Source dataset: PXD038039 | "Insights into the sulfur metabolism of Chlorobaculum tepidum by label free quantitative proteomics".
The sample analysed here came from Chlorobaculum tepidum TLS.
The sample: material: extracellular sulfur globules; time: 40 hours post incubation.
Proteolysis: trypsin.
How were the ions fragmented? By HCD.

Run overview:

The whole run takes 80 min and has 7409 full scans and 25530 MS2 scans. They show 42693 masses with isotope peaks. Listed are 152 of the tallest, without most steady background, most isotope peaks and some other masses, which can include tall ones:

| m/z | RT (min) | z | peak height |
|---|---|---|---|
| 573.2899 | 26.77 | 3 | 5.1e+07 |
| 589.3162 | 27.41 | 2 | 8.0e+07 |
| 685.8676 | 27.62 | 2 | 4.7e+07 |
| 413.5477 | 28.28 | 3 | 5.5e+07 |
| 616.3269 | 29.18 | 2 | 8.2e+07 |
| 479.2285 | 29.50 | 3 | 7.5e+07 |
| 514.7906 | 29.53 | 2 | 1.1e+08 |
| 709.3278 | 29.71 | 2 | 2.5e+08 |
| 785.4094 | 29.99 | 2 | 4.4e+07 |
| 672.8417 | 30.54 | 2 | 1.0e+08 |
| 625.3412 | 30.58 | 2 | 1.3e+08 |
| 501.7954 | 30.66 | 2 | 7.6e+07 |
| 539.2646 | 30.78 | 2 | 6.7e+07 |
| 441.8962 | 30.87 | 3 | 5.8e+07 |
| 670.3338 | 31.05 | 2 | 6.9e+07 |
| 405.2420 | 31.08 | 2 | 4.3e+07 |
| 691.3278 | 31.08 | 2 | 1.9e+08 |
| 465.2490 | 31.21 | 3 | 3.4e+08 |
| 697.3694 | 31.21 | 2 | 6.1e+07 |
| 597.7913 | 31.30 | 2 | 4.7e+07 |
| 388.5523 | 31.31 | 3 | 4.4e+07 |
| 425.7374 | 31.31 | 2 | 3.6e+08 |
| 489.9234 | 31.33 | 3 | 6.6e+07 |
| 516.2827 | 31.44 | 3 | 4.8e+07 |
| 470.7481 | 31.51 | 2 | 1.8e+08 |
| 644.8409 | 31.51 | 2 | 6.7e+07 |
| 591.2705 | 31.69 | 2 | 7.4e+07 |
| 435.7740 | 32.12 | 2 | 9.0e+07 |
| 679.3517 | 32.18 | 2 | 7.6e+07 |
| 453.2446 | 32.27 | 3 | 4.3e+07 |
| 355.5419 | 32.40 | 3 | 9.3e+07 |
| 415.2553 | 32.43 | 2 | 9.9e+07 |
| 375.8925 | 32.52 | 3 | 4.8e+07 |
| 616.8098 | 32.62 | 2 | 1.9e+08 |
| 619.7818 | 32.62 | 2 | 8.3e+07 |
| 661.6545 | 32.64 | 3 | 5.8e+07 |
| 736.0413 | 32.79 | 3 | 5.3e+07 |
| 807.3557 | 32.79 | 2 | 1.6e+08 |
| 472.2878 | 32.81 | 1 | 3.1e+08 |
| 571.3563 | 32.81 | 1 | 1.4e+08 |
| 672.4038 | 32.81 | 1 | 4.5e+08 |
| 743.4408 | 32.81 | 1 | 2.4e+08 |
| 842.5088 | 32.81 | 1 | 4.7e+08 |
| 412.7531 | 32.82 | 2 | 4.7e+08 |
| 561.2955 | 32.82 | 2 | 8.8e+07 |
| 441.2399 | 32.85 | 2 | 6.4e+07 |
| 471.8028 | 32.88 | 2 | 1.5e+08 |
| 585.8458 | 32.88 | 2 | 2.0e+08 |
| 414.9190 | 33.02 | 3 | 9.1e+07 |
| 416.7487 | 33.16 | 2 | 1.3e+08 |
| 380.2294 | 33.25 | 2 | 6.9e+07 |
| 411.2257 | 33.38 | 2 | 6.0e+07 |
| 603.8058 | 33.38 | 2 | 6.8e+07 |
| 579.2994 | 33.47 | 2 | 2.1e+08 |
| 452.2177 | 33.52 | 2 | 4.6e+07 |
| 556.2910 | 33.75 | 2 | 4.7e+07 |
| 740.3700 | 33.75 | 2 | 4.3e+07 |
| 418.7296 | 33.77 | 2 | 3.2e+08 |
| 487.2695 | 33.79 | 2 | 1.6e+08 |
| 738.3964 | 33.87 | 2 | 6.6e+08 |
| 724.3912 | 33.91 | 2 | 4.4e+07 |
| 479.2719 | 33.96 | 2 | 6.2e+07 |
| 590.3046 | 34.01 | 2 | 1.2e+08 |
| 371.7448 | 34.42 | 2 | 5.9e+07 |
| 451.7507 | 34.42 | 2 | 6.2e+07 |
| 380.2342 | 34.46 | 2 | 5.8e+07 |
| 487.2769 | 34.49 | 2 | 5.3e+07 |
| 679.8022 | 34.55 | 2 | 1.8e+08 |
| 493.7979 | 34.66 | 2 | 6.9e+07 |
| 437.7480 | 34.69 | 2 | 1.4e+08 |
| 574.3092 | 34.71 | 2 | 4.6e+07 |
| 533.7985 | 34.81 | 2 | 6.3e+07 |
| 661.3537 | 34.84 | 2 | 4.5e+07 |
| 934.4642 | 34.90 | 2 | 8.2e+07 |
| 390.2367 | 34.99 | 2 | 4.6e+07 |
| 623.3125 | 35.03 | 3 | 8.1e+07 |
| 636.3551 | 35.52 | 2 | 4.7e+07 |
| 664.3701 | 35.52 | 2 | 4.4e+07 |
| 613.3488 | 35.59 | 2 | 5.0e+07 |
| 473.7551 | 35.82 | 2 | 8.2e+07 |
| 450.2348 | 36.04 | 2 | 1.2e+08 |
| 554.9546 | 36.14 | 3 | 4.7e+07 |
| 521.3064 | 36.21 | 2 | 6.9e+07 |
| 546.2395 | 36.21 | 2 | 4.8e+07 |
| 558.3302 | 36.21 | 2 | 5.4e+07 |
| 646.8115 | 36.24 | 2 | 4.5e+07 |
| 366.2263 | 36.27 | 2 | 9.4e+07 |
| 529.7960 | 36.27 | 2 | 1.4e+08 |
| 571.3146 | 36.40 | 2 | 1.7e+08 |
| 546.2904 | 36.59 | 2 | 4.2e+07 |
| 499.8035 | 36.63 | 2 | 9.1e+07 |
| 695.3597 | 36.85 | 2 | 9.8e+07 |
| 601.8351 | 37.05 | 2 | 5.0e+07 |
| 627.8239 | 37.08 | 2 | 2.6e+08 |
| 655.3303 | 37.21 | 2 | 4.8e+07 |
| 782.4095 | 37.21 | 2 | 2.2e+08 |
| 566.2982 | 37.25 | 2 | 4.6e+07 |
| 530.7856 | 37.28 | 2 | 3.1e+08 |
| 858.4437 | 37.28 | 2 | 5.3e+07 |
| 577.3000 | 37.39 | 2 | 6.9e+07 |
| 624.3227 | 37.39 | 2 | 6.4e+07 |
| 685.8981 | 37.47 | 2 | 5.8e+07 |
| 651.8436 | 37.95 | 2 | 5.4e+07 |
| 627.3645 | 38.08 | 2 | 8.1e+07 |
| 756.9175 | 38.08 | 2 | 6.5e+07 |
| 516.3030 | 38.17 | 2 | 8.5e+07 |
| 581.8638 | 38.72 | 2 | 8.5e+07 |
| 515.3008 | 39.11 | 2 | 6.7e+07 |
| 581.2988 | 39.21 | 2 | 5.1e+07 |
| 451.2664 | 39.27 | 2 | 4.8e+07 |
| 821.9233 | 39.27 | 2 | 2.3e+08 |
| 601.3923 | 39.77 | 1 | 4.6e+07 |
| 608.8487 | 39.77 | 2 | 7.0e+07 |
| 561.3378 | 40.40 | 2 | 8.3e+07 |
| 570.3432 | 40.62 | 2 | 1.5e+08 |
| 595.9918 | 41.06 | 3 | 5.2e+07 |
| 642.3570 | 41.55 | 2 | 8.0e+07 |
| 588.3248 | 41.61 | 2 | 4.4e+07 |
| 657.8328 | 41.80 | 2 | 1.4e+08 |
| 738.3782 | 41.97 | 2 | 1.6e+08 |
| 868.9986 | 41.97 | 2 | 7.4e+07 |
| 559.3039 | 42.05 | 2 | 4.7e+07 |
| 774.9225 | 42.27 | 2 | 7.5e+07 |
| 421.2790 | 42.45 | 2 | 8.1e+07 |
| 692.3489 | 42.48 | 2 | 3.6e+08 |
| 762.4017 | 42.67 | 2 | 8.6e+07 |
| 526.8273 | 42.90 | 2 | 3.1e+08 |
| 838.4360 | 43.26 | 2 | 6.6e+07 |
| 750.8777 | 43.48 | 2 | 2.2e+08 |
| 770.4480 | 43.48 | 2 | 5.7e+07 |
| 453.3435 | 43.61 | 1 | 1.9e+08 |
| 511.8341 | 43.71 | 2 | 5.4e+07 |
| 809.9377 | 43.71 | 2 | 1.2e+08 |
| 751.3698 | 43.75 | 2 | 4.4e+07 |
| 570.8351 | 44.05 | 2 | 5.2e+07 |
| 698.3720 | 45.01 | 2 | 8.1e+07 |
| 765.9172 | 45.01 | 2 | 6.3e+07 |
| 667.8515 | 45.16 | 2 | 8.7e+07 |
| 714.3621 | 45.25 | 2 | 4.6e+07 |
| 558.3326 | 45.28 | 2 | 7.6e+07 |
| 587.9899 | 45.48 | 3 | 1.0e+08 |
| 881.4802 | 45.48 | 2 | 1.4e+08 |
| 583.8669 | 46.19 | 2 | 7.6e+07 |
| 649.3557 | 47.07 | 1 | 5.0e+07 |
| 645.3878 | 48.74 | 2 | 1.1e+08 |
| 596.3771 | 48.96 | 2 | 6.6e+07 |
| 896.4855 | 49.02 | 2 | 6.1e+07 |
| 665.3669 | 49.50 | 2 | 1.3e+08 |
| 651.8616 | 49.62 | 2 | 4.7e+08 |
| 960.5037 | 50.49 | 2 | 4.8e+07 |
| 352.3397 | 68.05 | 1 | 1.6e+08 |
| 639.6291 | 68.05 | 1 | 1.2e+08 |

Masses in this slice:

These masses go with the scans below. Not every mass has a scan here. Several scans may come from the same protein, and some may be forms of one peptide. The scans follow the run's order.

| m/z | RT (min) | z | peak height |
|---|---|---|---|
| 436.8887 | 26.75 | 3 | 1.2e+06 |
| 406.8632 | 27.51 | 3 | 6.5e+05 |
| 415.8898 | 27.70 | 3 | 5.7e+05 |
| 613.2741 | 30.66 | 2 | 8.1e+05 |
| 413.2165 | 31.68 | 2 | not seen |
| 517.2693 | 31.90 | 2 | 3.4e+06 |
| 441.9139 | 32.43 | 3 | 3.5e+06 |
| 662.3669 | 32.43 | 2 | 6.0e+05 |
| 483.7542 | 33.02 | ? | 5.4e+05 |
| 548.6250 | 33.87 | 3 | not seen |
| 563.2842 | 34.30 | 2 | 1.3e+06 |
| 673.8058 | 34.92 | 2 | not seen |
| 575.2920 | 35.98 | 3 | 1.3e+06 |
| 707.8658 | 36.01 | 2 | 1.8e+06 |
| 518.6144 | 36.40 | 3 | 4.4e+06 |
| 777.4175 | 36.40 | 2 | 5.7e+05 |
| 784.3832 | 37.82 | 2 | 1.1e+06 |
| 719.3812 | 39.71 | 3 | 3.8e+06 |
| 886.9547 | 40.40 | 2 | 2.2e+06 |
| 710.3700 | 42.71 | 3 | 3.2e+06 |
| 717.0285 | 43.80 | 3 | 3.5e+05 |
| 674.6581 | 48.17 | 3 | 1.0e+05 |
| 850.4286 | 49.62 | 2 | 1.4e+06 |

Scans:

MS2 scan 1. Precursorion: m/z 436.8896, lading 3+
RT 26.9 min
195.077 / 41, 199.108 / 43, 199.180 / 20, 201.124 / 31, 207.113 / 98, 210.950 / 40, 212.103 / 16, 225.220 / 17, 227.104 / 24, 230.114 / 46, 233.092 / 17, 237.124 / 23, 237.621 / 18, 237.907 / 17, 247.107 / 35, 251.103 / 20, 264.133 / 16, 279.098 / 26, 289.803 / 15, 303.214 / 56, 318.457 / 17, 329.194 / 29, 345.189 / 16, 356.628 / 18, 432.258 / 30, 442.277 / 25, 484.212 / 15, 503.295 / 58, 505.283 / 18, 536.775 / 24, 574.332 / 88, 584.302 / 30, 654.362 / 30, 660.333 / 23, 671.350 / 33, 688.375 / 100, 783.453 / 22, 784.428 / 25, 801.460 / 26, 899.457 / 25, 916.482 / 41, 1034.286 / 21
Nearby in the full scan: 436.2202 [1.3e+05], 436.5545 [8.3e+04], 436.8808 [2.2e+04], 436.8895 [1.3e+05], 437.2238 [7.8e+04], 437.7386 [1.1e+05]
Fragment ions: 303.214: y2, 432.258: y3, 503.295: y4, 574.332: y5, 688.375: y6, 801.460: y7, 916.482: y8, 230.114: b2, 671.350: y6-17, 783.453: y7-18, 784.428: y7-17, 899.457: y8-17, 212.103: b2-18, 251.103: internal YD-28, 279.098: internal YD
First choice: TQYDLNAAEKR (99%)
Source protein: DNA gyrase subunit A (gyrA, Q8KG27)

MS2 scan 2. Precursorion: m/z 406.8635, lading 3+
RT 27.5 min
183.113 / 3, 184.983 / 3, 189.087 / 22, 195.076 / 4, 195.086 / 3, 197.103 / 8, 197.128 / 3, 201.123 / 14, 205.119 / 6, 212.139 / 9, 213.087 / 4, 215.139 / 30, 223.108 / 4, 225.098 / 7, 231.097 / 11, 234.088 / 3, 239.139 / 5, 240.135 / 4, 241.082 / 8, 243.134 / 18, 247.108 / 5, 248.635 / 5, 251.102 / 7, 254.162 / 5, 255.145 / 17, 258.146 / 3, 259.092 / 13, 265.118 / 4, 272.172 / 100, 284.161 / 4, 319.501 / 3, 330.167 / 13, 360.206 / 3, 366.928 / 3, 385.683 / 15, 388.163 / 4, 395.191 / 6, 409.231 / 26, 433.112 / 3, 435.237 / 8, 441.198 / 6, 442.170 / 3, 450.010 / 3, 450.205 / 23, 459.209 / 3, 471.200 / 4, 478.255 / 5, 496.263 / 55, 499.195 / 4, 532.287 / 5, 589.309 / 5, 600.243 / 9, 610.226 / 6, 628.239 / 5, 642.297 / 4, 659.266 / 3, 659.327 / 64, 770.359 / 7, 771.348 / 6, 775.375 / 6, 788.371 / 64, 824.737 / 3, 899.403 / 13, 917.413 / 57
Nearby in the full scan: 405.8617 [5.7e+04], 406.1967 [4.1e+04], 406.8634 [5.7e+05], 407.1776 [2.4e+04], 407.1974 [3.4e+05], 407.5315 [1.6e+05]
Fragment ions: 272.172: y2, 409.231: y3, 205.119: y3(2+), 496.263: y4, 248.635: y4(2+), 659.327: y5, 330.167: y5(2+), 788.371: y6, 917.413: y7, 459.209: y7(2+), 189.087: b2, 254.162: y2-18, 255.145: y2-17, 478.255: y4-18, 642.297: y5-17, 770.359: y6-18, 771.348: y6-17, 385.683: y6-18(2+), 899.403: y7-18, 450.205: y7-18(2+), 284.161: b3-18, 183.113: internal SL-18, 197.103: internal SH-28, 201.123: internal SL, 215.139: internal LE-28, 223.108: internal YS-28, 225.098: internal SH, 231.097: internal EE-28, 241.082: internal EE-18, 243.134: internal LE, 251.102: internal YS, 259.092: internal EE, 388.163: internal YSH
First choice: TSLEEYSHPR (99%)
Source protein: DNA gyrase subunit A (gyrA, Q8KG27)

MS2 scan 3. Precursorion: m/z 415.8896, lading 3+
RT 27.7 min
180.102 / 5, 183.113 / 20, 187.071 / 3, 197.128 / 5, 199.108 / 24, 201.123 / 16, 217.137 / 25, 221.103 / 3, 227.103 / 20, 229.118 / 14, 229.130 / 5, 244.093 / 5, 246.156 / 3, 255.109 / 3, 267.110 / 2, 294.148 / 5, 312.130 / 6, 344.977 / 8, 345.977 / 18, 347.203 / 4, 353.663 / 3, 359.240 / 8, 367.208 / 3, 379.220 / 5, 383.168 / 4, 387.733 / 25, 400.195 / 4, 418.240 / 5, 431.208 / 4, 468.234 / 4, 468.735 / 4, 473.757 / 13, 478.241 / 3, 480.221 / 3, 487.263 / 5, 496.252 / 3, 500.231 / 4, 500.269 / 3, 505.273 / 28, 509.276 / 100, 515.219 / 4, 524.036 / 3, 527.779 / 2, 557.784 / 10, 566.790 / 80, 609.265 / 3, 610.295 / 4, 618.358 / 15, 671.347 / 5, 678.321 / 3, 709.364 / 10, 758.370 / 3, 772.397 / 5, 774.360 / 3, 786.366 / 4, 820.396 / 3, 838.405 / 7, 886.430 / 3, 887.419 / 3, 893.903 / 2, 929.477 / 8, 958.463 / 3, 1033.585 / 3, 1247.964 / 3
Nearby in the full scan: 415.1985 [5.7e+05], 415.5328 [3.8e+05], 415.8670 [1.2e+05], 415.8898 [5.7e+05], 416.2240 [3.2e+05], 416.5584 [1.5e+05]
Fragment ions: 246.156: y2, 347.203: y3, 418.240: y4, 505.273: y5, 618.358: y6, 387.733: y7(2+), 473.757: y9(2+), 509.276: y10(2+), 566.790: y11(2+), 229.118: b2, 229.130: y2-17, 487.263: y5-18, 379.220: y7-17(2+), 929.477: y9-17, 500.269: y10-18(2+), 557.784: y11-18(2+), 610.295: b6-18, 201.123: a2, 187.071: internal DA, 244.093: internal DAG, 400.195: internal AGDR
First choice: LDAGDRISATAR (99%)
Source protein: DNA gyrase subunit A (gyrA, Q8KG27)

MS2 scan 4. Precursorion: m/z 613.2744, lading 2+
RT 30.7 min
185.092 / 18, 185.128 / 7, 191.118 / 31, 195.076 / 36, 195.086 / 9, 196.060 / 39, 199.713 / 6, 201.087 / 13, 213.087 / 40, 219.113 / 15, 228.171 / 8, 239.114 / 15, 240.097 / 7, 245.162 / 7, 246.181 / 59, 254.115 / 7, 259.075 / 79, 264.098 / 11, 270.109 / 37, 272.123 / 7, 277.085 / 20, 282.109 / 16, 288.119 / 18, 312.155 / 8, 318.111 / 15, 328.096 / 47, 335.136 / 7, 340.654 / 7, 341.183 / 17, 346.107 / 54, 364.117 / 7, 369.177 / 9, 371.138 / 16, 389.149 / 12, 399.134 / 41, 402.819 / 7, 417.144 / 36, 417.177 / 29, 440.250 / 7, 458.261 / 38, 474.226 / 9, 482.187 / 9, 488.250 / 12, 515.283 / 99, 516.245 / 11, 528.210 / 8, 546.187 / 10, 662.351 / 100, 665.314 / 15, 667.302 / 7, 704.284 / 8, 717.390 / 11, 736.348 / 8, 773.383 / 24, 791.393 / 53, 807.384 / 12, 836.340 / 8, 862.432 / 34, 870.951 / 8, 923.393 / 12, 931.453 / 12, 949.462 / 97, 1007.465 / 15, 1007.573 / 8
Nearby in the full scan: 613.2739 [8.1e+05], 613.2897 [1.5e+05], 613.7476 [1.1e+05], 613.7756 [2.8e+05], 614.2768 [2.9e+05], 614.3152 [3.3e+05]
Fragment ions: 246.181: y2, 458.261: y4, 515.283: y5, 662.351: y6, 791.393: y7, 862.432: y8, 949.462: y9, 277.085: b2, 364.117: b3, 228.171: y2-18, 440.250: y4-18, 773.383: y7-18, 931.453: y9-18, 213.087: b2-64, 259.075: b2-18, 346.107: b3-18, 417.144: b4-18, 546.187: b5-18, 704.284: b7-64, 201.087: internal AE, 270.109: internal GPD, 288.119: internal SAE, 312.155: internal PDV, 369.177: internal GPDV, 417.177: internal FGPD
First choice: EM(+15.99)SAEFGPDVK (99%)
Source protein: Lipoprotein (CT1380, Q8KCN3)
Probable second peptide in the scan: AFAEAAPEYEK (2+), giving 219.113: b2, 665.314: y5, 736.348: y6, 807.384: y7, 1007.465: y9

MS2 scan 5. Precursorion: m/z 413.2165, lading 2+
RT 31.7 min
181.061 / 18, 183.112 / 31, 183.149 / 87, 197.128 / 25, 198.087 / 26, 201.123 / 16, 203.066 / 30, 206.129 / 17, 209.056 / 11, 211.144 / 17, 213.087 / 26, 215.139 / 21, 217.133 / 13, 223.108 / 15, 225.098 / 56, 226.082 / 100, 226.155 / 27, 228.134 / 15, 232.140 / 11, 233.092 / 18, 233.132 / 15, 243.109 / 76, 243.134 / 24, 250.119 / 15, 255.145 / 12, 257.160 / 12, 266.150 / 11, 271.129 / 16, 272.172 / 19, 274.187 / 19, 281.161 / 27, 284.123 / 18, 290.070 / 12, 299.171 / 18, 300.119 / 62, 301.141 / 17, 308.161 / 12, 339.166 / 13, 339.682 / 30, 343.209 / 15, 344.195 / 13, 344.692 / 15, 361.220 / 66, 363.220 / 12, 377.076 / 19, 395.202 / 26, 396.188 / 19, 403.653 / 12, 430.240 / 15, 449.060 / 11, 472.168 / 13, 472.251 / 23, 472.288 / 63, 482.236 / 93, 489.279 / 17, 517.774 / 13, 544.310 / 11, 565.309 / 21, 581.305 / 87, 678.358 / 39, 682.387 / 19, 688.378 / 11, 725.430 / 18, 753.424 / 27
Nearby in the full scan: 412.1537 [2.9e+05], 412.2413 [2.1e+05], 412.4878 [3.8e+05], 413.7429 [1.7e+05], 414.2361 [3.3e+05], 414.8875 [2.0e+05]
Fragment ions: 395.202: y3, 482.236: y4, 581.305: y5, 678.358: y6, 339.682: y6(2+), 344.195: b3, 217.133: a2
First choice: FPVSGYR (90%)
Source protein: DNA gyrase subunit A (gyrA, Q8KG27)

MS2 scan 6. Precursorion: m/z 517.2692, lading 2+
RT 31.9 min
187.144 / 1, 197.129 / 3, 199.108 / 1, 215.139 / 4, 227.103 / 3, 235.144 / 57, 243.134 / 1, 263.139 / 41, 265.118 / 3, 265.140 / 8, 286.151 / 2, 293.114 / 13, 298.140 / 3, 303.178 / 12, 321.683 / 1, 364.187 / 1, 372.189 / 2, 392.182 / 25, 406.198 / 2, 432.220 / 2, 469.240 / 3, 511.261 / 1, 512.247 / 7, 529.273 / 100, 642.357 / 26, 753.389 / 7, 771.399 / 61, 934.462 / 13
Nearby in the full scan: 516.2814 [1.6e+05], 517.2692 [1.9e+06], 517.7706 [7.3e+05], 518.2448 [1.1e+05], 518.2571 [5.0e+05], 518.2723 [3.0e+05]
Fragment ions: 303.178: y3, 432.220: y4, 529.273: y5, 265.140: y5(2+), 642.357: y6, 321.683: y6(2+), 771.399: y7, 934.462: y8, 263.139: b2, 392.182: b3, 286.151: y3-17, 511.261: y5-18, 512.247: y5-17, 753.389: y7-18, 235.144: a2, 364.187: a3, 199.108: internal PE-28, 215.139: internal EI-28, 227.103: internal PE, 243.134: internal EI, 265.118: internal YE-28, 293.114: internal YE, 298.140: internal PEA, 406.198: internal YEI
First choice: VYEIPEAGR (99%)
Source protein: DNA gyrase subunit A (gyrA, Q8KG27)

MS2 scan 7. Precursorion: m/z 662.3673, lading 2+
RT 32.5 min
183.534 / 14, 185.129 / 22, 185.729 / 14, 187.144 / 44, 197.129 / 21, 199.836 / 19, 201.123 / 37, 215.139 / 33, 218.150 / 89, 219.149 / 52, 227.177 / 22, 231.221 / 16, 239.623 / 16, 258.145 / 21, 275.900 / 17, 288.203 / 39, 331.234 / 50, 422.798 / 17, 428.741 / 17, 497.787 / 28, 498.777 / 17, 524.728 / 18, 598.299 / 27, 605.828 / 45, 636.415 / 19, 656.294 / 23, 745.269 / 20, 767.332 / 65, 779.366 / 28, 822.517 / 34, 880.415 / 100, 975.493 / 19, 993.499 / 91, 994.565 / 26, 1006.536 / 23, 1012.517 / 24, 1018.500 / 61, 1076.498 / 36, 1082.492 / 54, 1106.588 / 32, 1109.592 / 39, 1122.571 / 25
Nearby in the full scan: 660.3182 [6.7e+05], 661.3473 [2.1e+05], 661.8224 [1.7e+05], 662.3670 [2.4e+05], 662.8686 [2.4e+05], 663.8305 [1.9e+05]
Fragment ions: 218.150: y2, 331.234: y3, 822.517: y7, 994.565: y9, 497.787: y9(2+), 1109.592: y10, 605.828: y11(2+), 215.139: b2, 767.332: b7, 880.415: b8, 993.499: b9, 1106.588: b10, 201.123: y2-17, 197.129: b2-18, 975.493: b9-18, 187.144: a2, 185.129: internal LA, 227.177: internal II
First choice: LTDGDHQIILAK (99%)
Source protein: DNA gyrase subunit A (gyrA, Q8KG27)

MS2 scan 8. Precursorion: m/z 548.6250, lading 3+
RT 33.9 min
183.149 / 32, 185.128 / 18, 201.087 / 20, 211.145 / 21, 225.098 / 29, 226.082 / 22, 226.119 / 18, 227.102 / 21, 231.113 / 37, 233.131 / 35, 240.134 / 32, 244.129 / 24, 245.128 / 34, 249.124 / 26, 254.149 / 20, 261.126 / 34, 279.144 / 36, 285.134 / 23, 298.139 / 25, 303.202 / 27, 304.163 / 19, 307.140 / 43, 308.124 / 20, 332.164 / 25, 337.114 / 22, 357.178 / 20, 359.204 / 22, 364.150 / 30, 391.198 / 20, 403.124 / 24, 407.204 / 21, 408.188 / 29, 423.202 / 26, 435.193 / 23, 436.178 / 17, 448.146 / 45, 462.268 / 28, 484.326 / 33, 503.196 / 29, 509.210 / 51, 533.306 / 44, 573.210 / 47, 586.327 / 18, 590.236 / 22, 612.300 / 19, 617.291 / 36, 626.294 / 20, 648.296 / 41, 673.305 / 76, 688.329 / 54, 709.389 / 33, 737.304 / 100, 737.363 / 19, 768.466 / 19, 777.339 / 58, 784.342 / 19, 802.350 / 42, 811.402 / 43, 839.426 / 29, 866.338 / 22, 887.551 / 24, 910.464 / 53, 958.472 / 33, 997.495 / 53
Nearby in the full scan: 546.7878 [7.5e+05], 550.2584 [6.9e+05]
Fragment ions: 304.163: y2, 648.296: y5, 777.339: y6, 768.466: b8
First choice: LKAVADIGVETNEER (75%)
Source protein: Transporter (CT1745, Q8KBP0), if the peptide is right

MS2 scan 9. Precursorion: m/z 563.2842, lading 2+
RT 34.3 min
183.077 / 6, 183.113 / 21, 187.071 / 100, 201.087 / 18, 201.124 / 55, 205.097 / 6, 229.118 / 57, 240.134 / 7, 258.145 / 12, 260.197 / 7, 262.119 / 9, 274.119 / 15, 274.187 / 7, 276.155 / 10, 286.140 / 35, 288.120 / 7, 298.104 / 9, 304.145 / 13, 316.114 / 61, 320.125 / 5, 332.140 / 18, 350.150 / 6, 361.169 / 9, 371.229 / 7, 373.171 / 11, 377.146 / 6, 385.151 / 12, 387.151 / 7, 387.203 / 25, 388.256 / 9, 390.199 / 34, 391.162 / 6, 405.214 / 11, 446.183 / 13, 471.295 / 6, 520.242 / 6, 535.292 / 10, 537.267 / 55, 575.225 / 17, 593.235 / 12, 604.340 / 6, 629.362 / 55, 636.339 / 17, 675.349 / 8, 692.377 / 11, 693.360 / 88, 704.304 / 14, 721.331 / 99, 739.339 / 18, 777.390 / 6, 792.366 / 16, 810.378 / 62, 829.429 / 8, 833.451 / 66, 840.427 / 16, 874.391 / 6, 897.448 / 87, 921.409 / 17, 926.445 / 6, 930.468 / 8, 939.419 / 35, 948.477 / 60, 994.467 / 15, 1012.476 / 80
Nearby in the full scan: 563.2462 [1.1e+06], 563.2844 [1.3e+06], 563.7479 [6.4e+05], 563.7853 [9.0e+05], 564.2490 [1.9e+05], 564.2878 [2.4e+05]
Fragment ions: 260.197: y2, 388.256: y3, 535.292: y4, 636.339: y5, 693.360: y6, 840.427: y7, 897.448: y8, 1012.476: y9, 229.118: b2, 286.140: b3, 371.229: y3-17, 471.295: y4-64, 629.362: y6-64, 675.349: y6-18, 833.451: y8-64, 948.477: y9-64, 994.467: y9-18, 201.124: a2, 258.145: a3, 262.119: internal GFG, 320.125: internal DGF, 377.146: internal DGFG
First choice: IDGFGTM(+15.99)QLK (99%)
Source protein: PhnA protein (phnA, Q8KDP2)

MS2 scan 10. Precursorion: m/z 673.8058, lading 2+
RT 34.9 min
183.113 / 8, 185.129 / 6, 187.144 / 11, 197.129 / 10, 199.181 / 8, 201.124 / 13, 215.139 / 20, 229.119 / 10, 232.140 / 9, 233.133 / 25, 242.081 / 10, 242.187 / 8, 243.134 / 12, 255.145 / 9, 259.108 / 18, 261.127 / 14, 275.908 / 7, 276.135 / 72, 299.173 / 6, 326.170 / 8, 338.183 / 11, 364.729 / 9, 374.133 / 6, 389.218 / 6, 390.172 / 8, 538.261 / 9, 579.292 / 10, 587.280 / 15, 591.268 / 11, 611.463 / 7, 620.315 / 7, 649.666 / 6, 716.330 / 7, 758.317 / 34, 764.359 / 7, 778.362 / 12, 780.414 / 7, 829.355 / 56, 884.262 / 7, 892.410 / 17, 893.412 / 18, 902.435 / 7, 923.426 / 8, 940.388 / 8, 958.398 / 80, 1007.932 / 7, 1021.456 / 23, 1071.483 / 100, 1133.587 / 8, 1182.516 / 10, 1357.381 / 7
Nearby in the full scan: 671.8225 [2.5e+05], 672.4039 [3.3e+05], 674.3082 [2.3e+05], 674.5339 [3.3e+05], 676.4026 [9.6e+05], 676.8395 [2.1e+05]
Fragment ions: 538.261: y4, 758.317: y6, 829.355: y7, 958.398: y8, 1071.483: y9, 276.135: b2, 389.218: b3, 940.388: y8-18, 1182.516: y10-17, 591.268: y10-18(2+), 259.108: b2-17, 215.139: internal IE-28, 243.134: internal IE
First choice: FQIEAGM(+31.99)EYAR (90%)
Source protein: Transporter (CT1745, Q8KBP0)

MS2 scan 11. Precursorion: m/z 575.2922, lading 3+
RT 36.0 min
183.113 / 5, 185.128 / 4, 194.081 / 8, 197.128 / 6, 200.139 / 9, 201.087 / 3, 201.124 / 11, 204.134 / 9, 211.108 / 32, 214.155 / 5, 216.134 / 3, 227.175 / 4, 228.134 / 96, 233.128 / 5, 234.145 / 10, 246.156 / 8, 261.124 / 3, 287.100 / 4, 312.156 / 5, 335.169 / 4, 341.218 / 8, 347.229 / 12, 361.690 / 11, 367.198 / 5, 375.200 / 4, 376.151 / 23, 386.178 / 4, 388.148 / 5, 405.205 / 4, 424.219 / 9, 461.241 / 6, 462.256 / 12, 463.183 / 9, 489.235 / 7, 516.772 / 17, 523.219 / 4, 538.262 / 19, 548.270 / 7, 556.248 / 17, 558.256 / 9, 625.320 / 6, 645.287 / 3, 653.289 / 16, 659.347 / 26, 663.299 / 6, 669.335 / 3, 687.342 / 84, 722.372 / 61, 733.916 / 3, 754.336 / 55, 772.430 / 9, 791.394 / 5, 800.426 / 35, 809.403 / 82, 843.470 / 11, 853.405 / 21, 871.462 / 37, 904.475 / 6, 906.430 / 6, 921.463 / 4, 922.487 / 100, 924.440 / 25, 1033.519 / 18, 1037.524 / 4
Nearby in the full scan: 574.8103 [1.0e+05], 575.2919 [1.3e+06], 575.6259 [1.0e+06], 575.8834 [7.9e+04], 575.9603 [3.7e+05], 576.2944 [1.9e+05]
Fragment ions: 204.134: y2, 367.198: y3, 424.219: y4, 538.262: y5, 653.289: y6, 754.336: y7, 853.405: y8, 924.440: y9, 1037.524: y10, 386.178: b3, 687.342: b6, 800.426: b7, 871.462: b8, 261.124: y5-17(2+), 906.430: y9-18, 556.248: b5-18, 669.335: b6-18, 335.169: b6-18(2+), 659.347: a6, 772.430: a7, 843.470: a8, 287.100: internal DNG, 388.148: internal TDNG
First choice: RNDTSLLAVTDNGYGK (99%)
Source protein: DNA gyrase subunit A (gyrA, Q8KG27)
Probable second peptide in the scan: VQISPYDLSK (2+), giving 228.134: b2, 234.145: y2, 341.218: b3, 347.229: y3, 462.256: y4, 625.320: y5, 722.372: y6, 809.403: y7, 922.487: y8

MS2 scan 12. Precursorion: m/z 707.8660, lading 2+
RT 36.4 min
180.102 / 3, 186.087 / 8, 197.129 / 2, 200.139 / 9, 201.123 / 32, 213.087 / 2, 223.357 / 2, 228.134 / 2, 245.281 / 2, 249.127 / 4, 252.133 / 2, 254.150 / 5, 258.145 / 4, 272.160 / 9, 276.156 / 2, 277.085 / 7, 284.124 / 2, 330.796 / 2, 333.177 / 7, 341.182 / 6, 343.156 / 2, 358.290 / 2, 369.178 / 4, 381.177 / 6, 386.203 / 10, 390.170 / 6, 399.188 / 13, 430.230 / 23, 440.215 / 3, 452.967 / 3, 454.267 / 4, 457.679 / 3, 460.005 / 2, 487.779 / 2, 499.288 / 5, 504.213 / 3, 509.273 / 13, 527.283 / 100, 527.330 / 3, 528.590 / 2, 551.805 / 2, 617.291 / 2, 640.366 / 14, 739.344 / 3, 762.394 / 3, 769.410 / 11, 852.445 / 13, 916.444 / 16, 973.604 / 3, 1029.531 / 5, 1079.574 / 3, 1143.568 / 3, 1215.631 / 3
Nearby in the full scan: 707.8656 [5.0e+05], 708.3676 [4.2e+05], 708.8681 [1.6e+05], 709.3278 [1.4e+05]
Fragment ions: 276.156: y2, 333.177: y3, 430.230: y4, 527.283: y5, 640.366: y6, 769.410: y7, 916.444: y8, 1029.531: y9, 1143.568: y10, 201.123: b2, 272.160: b3, 386.203: b4, 499.288: b5, 258.145: y2-18, 509.273: y5-18, 852.445: y8-64, 1079.574: y10-64, 254.150: b3-18, 369.178: b4-17, 186.087: internal AN, 200.139: internal NI-28, 228.134: internal NI, 252.133: internal PPG, 277.085: internal M(+15.99)E, 284.124: internal PGE, 381.177: internal PPGE, 390.170: internal IM(+15.99)E, 504.213: internal NIM(+15.99)E
First choice: SLANIM(+15.99)ELPPGEK (99%)
Source protein: DNA gyrase subunit A (gyrA, Q8KG27)

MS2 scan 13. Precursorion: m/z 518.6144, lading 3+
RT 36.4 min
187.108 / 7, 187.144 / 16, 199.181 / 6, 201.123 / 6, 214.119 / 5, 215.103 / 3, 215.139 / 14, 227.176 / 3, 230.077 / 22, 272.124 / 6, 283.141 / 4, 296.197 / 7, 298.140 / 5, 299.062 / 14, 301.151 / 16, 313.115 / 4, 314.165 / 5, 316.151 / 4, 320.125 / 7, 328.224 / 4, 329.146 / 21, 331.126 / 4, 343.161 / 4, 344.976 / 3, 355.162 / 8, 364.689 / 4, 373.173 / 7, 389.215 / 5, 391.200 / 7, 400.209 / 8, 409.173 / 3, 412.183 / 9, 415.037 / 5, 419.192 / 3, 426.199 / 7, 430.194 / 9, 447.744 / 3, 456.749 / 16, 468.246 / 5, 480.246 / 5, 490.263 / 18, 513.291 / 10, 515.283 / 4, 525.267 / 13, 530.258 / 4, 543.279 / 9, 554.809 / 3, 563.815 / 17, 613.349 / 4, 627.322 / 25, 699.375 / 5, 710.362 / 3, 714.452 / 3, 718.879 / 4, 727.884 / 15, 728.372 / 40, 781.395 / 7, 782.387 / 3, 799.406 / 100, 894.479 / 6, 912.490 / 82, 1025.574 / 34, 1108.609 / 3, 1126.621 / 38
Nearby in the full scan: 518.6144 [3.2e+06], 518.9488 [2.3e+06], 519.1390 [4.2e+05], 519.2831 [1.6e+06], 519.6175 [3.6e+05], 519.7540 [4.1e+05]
Fragment ions: 389.215: y3, 490.263: y4, 627.322: y5, 314.165: y5(2+), 728.372: y6, 364.689: y6(2+), 799.406: y7, 400.209: y7(2+), 912.490: y8, 456.749: y8(2+), 1025.574: y9, 513.291: y9(2+), 1126.621: y10, 563.815: y10(2+), 613.349: y11(2+), 699.375: y13(2+), 727.884: y14(2+), 214.119: b3, 329.146: b4, 710.362: y6-18, 781.395: y7-18, 782.387: y7-17, 391.200: y7-18(2+), 894.479: y8-18, 447.744: y8-18(2+), 1108.609: y10-18, 554.809: y10-18(2+), 718.879: y14-18(2+), 301.151: a4, 187.108: internal DV-28, 187.144: internal TL-28, 199.181: internal LI-28, 201.123: internal VT, 215.103: internal DV, 215.139: internal TL, 227.176: internal LI, 230.077: internal GGD, 272.124: internal GDV, 298.140: internal DVT-18, 316.151: internal DVT, 328.224: internal TLI, 373.173: internal GDVT
First choice: VGGDVTLIATHTVDR (99%)
Source protein: Transporter (CT1745, Q8KBP0)

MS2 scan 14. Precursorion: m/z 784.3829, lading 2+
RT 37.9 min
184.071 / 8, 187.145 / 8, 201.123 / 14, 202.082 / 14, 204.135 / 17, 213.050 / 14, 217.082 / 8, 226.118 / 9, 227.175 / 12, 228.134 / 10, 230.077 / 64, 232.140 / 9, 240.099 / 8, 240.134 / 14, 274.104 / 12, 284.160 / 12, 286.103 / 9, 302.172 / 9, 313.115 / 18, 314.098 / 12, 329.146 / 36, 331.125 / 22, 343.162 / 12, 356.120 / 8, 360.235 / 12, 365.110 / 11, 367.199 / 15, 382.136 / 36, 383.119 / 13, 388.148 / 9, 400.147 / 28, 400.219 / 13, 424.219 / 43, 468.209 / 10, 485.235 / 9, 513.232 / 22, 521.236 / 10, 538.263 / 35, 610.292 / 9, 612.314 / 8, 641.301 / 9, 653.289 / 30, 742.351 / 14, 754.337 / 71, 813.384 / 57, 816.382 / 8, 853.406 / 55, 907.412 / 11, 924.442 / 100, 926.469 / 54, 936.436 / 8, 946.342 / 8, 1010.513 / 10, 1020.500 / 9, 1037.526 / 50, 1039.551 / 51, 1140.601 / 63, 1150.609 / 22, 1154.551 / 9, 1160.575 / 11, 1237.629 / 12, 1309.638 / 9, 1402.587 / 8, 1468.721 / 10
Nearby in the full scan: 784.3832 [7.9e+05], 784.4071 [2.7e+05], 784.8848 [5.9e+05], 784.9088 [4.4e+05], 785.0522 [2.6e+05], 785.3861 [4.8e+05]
Compared with scan 11, this peptide measures about 156.10 Da lighter. Shared peaks include that scan's y3, y4, y5, y6, y7, y8, y9 and y10. Moved by the same mass: that scan's b3 to 230.077 (b2 here).
Fragment ions: 204.135: y2, 367.199: y3, 424.219: y4, 538.263: y5, 653.289: y6, 754.337: y7, 853.406: y8, 924.442: y9, 1037.526: y10, 1150.609: y11, 230.077: b2, 331.125: b3, 521.236: y5-17, 907.412: y9-17, 1020.500: y10-17, 213.050: b2-17, 313.115: b3-18, 314.098: b3-17, 400.147: b4-18, 513.232: b5-18, 202.082: a2, 201.123: internal SL, 217.082: internal DT, 227.175: internal LL, 284.160: internal TSL-18, 302.172: internal TSL, 388.148: internal TDNG
First choice: NDTSLLAVTDNGYGK (99%)
Source protein: DNA gyrase subunit A (gyrA, Q8KG27)

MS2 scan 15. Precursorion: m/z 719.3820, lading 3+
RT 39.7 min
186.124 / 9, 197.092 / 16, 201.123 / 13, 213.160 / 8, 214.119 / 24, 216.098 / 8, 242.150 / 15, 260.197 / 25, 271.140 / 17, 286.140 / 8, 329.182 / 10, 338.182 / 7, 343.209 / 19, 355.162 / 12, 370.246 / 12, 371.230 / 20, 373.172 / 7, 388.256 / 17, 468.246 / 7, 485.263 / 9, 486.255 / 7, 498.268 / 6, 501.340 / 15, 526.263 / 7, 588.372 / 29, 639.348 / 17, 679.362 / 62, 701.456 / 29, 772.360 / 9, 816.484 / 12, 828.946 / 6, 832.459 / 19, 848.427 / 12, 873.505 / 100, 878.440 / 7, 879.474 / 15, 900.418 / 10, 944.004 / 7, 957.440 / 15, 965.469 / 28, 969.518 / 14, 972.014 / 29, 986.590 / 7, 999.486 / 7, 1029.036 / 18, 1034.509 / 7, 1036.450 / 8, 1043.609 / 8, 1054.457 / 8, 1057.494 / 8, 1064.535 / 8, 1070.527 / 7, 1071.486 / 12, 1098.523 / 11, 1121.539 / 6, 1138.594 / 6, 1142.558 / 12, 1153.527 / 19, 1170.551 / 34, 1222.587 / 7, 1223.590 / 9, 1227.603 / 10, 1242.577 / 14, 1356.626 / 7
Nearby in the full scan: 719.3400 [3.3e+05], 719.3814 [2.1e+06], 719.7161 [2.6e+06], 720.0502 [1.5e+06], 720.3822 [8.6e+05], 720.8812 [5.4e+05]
Fragment ions: 260.197: y2, 388.256: y3, 501.340: y4, 588.372: y5, 701.456: y6, 816.484: y7, 873.505: y8, 986.590: y9, 1043.609: y10, 828.946: y15(2+), 879.474: y16(2+), 972.014: y18(2+), 1029.036: y19(2+), 214.119: b2, 271.140: b3, 999.486: b9, 1170.551: b11, 370.246: y3-18, 371.230: y3-17, 197.092: b2-17, 1153.527: b11-17, 186.124: a2, 1142.558: a11, 201.123: internal TV, 242.150: internal LQ, 286.140: internal IGD, 329.182: internal QTV, 373.172: internal GDLS
First choice: VNGQTVRDENGIGDLSLQLK (99%)
Source protein: Transporter (CT1745, Q8KBP0)
Probable second peptide in the scan: VLYVSGESSPFVR (2+), giving 213.160: b2, 878.440: y8, 965.469: y9, 1064.535: y10, 1227.603: y11

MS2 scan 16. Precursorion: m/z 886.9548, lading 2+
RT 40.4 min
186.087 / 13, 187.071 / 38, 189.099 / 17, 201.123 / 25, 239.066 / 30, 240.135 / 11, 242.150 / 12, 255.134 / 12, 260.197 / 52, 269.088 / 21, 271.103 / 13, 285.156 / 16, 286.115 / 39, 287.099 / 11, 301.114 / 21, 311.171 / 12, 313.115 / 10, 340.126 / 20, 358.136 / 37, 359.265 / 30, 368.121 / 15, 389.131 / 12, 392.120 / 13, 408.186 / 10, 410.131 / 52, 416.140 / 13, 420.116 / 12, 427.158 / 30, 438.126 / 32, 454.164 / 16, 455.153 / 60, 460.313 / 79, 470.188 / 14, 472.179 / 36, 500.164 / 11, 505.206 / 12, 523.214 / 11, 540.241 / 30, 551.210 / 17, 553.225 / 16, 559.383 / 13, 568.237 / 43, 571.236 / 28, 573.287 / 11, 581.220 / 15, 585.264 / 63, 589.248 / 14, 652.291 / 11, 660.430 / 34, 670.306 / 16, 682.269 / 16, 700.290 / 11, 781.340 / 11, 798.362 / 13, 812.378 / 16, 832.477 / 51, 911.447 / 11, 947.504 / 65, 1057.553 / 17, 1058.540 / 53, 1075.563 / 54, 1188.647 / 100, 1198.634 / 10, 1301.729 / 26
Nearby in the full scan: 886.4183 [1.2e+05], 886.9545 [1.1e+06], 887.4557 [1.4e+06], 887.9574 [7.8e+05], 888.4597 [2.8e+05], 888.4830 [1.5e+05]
Fragment ions: 260.197: y2, 359.265: y3, 460.313: y4, 559.383: y5, 660.430: y6, 832.477: y8, 947.504: y9, 1075.563: y10, 1188.647: y11, 1301.729: y12, 187.071: b2, 301.114: b3, 358.136: b4, 472.179: b5, 585.264: b6, 1057.553: y10-18, 1058.540: y10-17, 340.126: b4-18, 454.164: b5-18, 455.153: b5-17, 568.237: b6-17, 186.087: internal AN, 201.123: internal TV, 242.150: internal LQ, 285.156: internal GNI, 286.115: internal NGN, 389.131: internal DGDT, 416.140: internal QDGD
First choice: DANGNILQDGDTVTVIK (99%)
Source protein: PhnA protein (phnA, Q8KDP2)

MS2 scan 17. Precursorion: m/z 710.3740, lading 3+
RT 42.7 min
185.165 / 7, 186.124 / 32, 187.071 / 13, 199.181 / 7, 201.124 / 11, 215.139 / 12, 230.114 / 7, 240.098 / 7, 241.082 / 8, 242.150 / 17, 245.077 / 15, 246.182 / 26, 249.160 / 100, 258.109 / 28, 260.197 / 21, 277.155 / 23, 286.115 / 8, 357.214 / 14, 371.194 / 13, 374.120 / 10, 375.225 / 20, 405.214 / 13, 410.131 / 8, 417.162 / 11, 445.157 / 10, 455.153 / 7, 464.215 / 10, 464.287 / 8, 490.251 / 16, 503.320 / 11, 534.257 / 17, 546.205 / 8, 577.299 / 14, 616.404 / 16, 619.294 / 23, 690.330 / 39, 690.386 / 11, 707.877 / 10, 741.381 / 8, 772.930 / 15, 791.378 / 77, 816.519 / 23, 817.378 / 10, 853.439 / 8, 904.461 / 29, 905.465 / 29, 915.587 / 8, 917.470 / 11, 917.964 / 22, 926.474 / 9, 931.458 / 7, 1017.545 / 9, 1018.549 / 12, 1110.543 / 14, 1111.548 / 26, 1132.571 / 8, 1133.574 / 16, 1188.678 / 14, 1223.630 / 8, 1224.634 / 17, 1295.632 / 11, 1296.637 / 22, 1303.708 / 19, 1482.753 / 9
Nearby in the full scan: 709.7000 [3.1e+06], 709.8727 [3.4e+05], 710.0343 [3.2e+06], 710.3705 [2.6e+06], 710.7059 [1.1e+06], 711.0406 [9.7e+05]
Compared with scan 16, this peptide measures about 356.21 Da heavier. Recurring here: that scan's b2 and y2. Shifted by that mass: that scan's y4 to 816.519 (y7 here), y5 to 915.587 (y8 here), y8 to 1188.678 (y11 here), y9 to 1303.708 (y12 here).
Fragment ions: 260.197: y2, 375.225: y3, 503.320: y4, 616.404: y5, 816.519: y7, 915.587: y8, 1188.678: y11, 1303.708: y12, 772.930: y14(2+), 187.071: b2, 357.214: y3-18, 707.877: y13-17(2+), 455.153: b5-17
First choice: DANGNILQDGDTVTVIKDLK (99%)
Source protein: PhnA protein (phnA, Q8KDP2)

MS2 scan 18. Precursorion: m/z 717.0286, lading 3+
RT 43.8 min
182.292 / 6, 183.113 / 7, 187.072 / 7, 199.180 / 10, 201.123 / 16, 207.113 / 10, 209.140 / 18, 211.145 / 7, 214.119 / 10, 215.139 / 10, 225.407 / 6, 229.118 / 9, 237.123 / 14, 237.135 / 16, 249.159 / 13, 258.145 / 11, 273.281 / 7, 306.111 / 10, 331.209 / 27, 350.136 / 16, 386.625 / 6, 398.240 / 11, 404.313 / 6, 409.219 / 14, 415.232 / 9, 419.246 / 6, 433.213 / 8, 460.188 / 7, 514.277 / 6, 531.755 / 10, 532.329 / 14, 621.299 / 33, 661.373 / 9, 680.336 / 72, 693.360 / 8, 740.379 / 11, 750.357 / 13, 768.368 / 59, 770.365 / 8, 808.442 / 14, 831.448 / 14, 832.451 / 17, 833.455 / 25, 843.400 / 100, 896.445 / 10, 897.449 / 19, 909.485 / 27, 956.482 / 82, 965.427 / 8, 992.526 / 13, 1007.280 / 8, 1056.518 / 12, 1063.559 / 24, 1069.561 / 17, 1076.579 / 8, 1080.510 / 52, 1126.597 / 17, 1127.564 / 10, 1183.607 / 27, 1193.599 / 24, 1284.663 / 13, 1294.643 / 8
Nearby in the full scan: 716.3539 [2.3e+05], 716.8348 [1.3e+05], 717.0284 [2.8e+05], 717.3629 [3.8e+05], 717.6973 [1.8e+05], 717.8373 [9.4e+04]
Fragment ions: 331.209: y3, 680.336: y6, 843.400: y7, 956.482: y8, 1069.561: y9, 1126.597: y10, 1183.607: y11, 1284.663: y12, 237.135: b2, 409.219: b4, 621.299: b6, 768.368: b7, 433.213: b8(2+), 1080.510: b11, 1193.599: b12, 897.449: y17-18(2+), 750.357: b7-18, 531.755: b11-18(2+), 209.140: a2, 183.113: internal VT-18, 187.072: internal EG, 201.123: internal VT, 350.136: internal GYE
First choice: HVTAPDFPTGGIIYGYEGVR (99%)
Source protein: DNA gyrase subunit A (gyrA, Q8KG27)

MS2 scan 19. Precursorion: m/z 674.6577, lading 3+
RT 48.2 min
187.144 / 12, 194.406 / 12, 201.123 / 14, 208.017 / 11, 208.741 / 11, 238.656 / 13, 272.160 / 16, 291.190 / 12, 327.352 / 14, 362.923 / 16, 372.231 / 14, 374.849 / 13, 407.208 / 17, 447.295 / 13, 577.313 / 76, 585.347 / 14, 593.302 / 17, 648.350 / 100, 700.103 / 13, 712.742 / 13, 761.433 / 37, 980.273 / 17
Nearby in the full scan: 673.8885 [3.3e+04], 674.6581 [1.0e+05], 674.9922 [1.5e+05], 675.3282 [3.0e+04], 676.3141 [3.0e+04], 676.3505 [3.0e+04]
Fragment ions: 407.208: y3, 577.313: y5, 648.350: y6, 761.433: y7, 272.160: internal GIT
First choice: GGLNDAETDTTWLAGITMR (60%)
Source protein: Transporter (CT1745, Q8KBP0), if the peptide is right

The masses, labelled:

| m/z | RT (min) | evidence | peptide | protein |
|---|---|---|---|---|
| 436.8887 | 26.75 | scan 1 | TQYDLNAAEKR | gyrA |
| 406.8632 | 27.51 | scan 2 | TSLEEYSHPR | gyrA |
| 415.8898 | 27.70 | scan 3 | LDAGDRISATAR | gyrA |
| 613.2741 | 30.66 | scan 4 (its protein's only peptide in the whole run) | EM(+15.99)SAEFGPDVK | Lipoprotein (Q8KCN3) (rests on one peptide) |
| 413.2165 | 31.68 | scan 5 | FPVSGYR | gyrA |
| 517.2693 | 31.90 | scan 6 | VYEIPEAGR | gyrA |
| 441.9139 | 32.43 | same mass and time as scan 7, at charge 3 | LTDGDHQIILAK | gyrA |
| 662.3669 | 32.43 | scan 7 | LTDGDHQIILAK | gyrA |
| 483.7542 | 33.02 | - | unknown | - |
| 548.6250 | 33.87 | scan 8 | LKAVADIGVETNEER (uncertain) | Transporter (Q8KBP0), if the peptide is right |
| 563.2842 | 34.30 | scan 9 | IDGFGTM(+15.99)QLK | phnA |
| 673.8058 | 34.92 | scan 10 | FQIEAGM(+31.99)EYAR | Transporter (Q8KBP0) |
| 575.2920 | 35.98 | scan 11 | RNDTSLLAVTDNGYGK | gyrA |
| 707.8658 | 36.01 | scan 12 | SLANIM(+15.99)ELPPGEK | gyrA |
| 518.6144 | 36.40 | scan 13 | VGGDVTLIATHTVDR | Transporter (Q8KBP0) |
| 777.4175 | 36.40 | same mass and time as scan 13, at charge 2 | VGGDVTLIATHTVDR | Transporter (Q8KBP0) |
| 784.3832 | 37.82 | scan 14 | NDTSLLAVTDNGYGK | gyrA |
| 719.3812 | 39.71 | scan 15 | VNGQTVRDENGIGDLSLQLK | Transporter (Q8KBP0) |
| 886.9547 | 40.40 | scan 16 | DANGNILQDGDTVTVIK | phnA |
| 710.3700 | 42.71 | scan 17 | DANGNILQDGDTVTVIKDLK | phnA |
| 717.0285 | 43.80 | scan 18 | HVTAPDFPTGGIIYGYEGVR | gyrA |
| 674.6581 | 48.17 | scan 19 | GGLNDAETDTTWLAGITMR (uncertain) | Transporter (Q8KBP0), if the peptide is right |
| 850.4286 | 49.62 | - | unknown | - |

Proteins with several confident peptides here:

- Scans 1, 2, 3, 5, 6, 7, 11, 12, 14 and 18: 10 peptides of DNA gyrase subunit A (gyrA, Q8KG27). These scans cover residues 209-228, 364-374, 516-522, 568-576, 582-594, 622-631, 651-662, 704-719 and 792-803 of its 826 residues.
- Scans 9, 16 and 17: 3 peptides of PhnA protein (phnA, Q8KDP2). These scans cover residues 47-66 and 96-105 of its 112 residues.
- Scans 10, 13 and 15: 3 peptides of Transporter (CT1745, Q8KBP0). These scans cover residues 41-51, 95-114 and 149-163 of its 267 residues. Scans 8 and 19 may belong here too.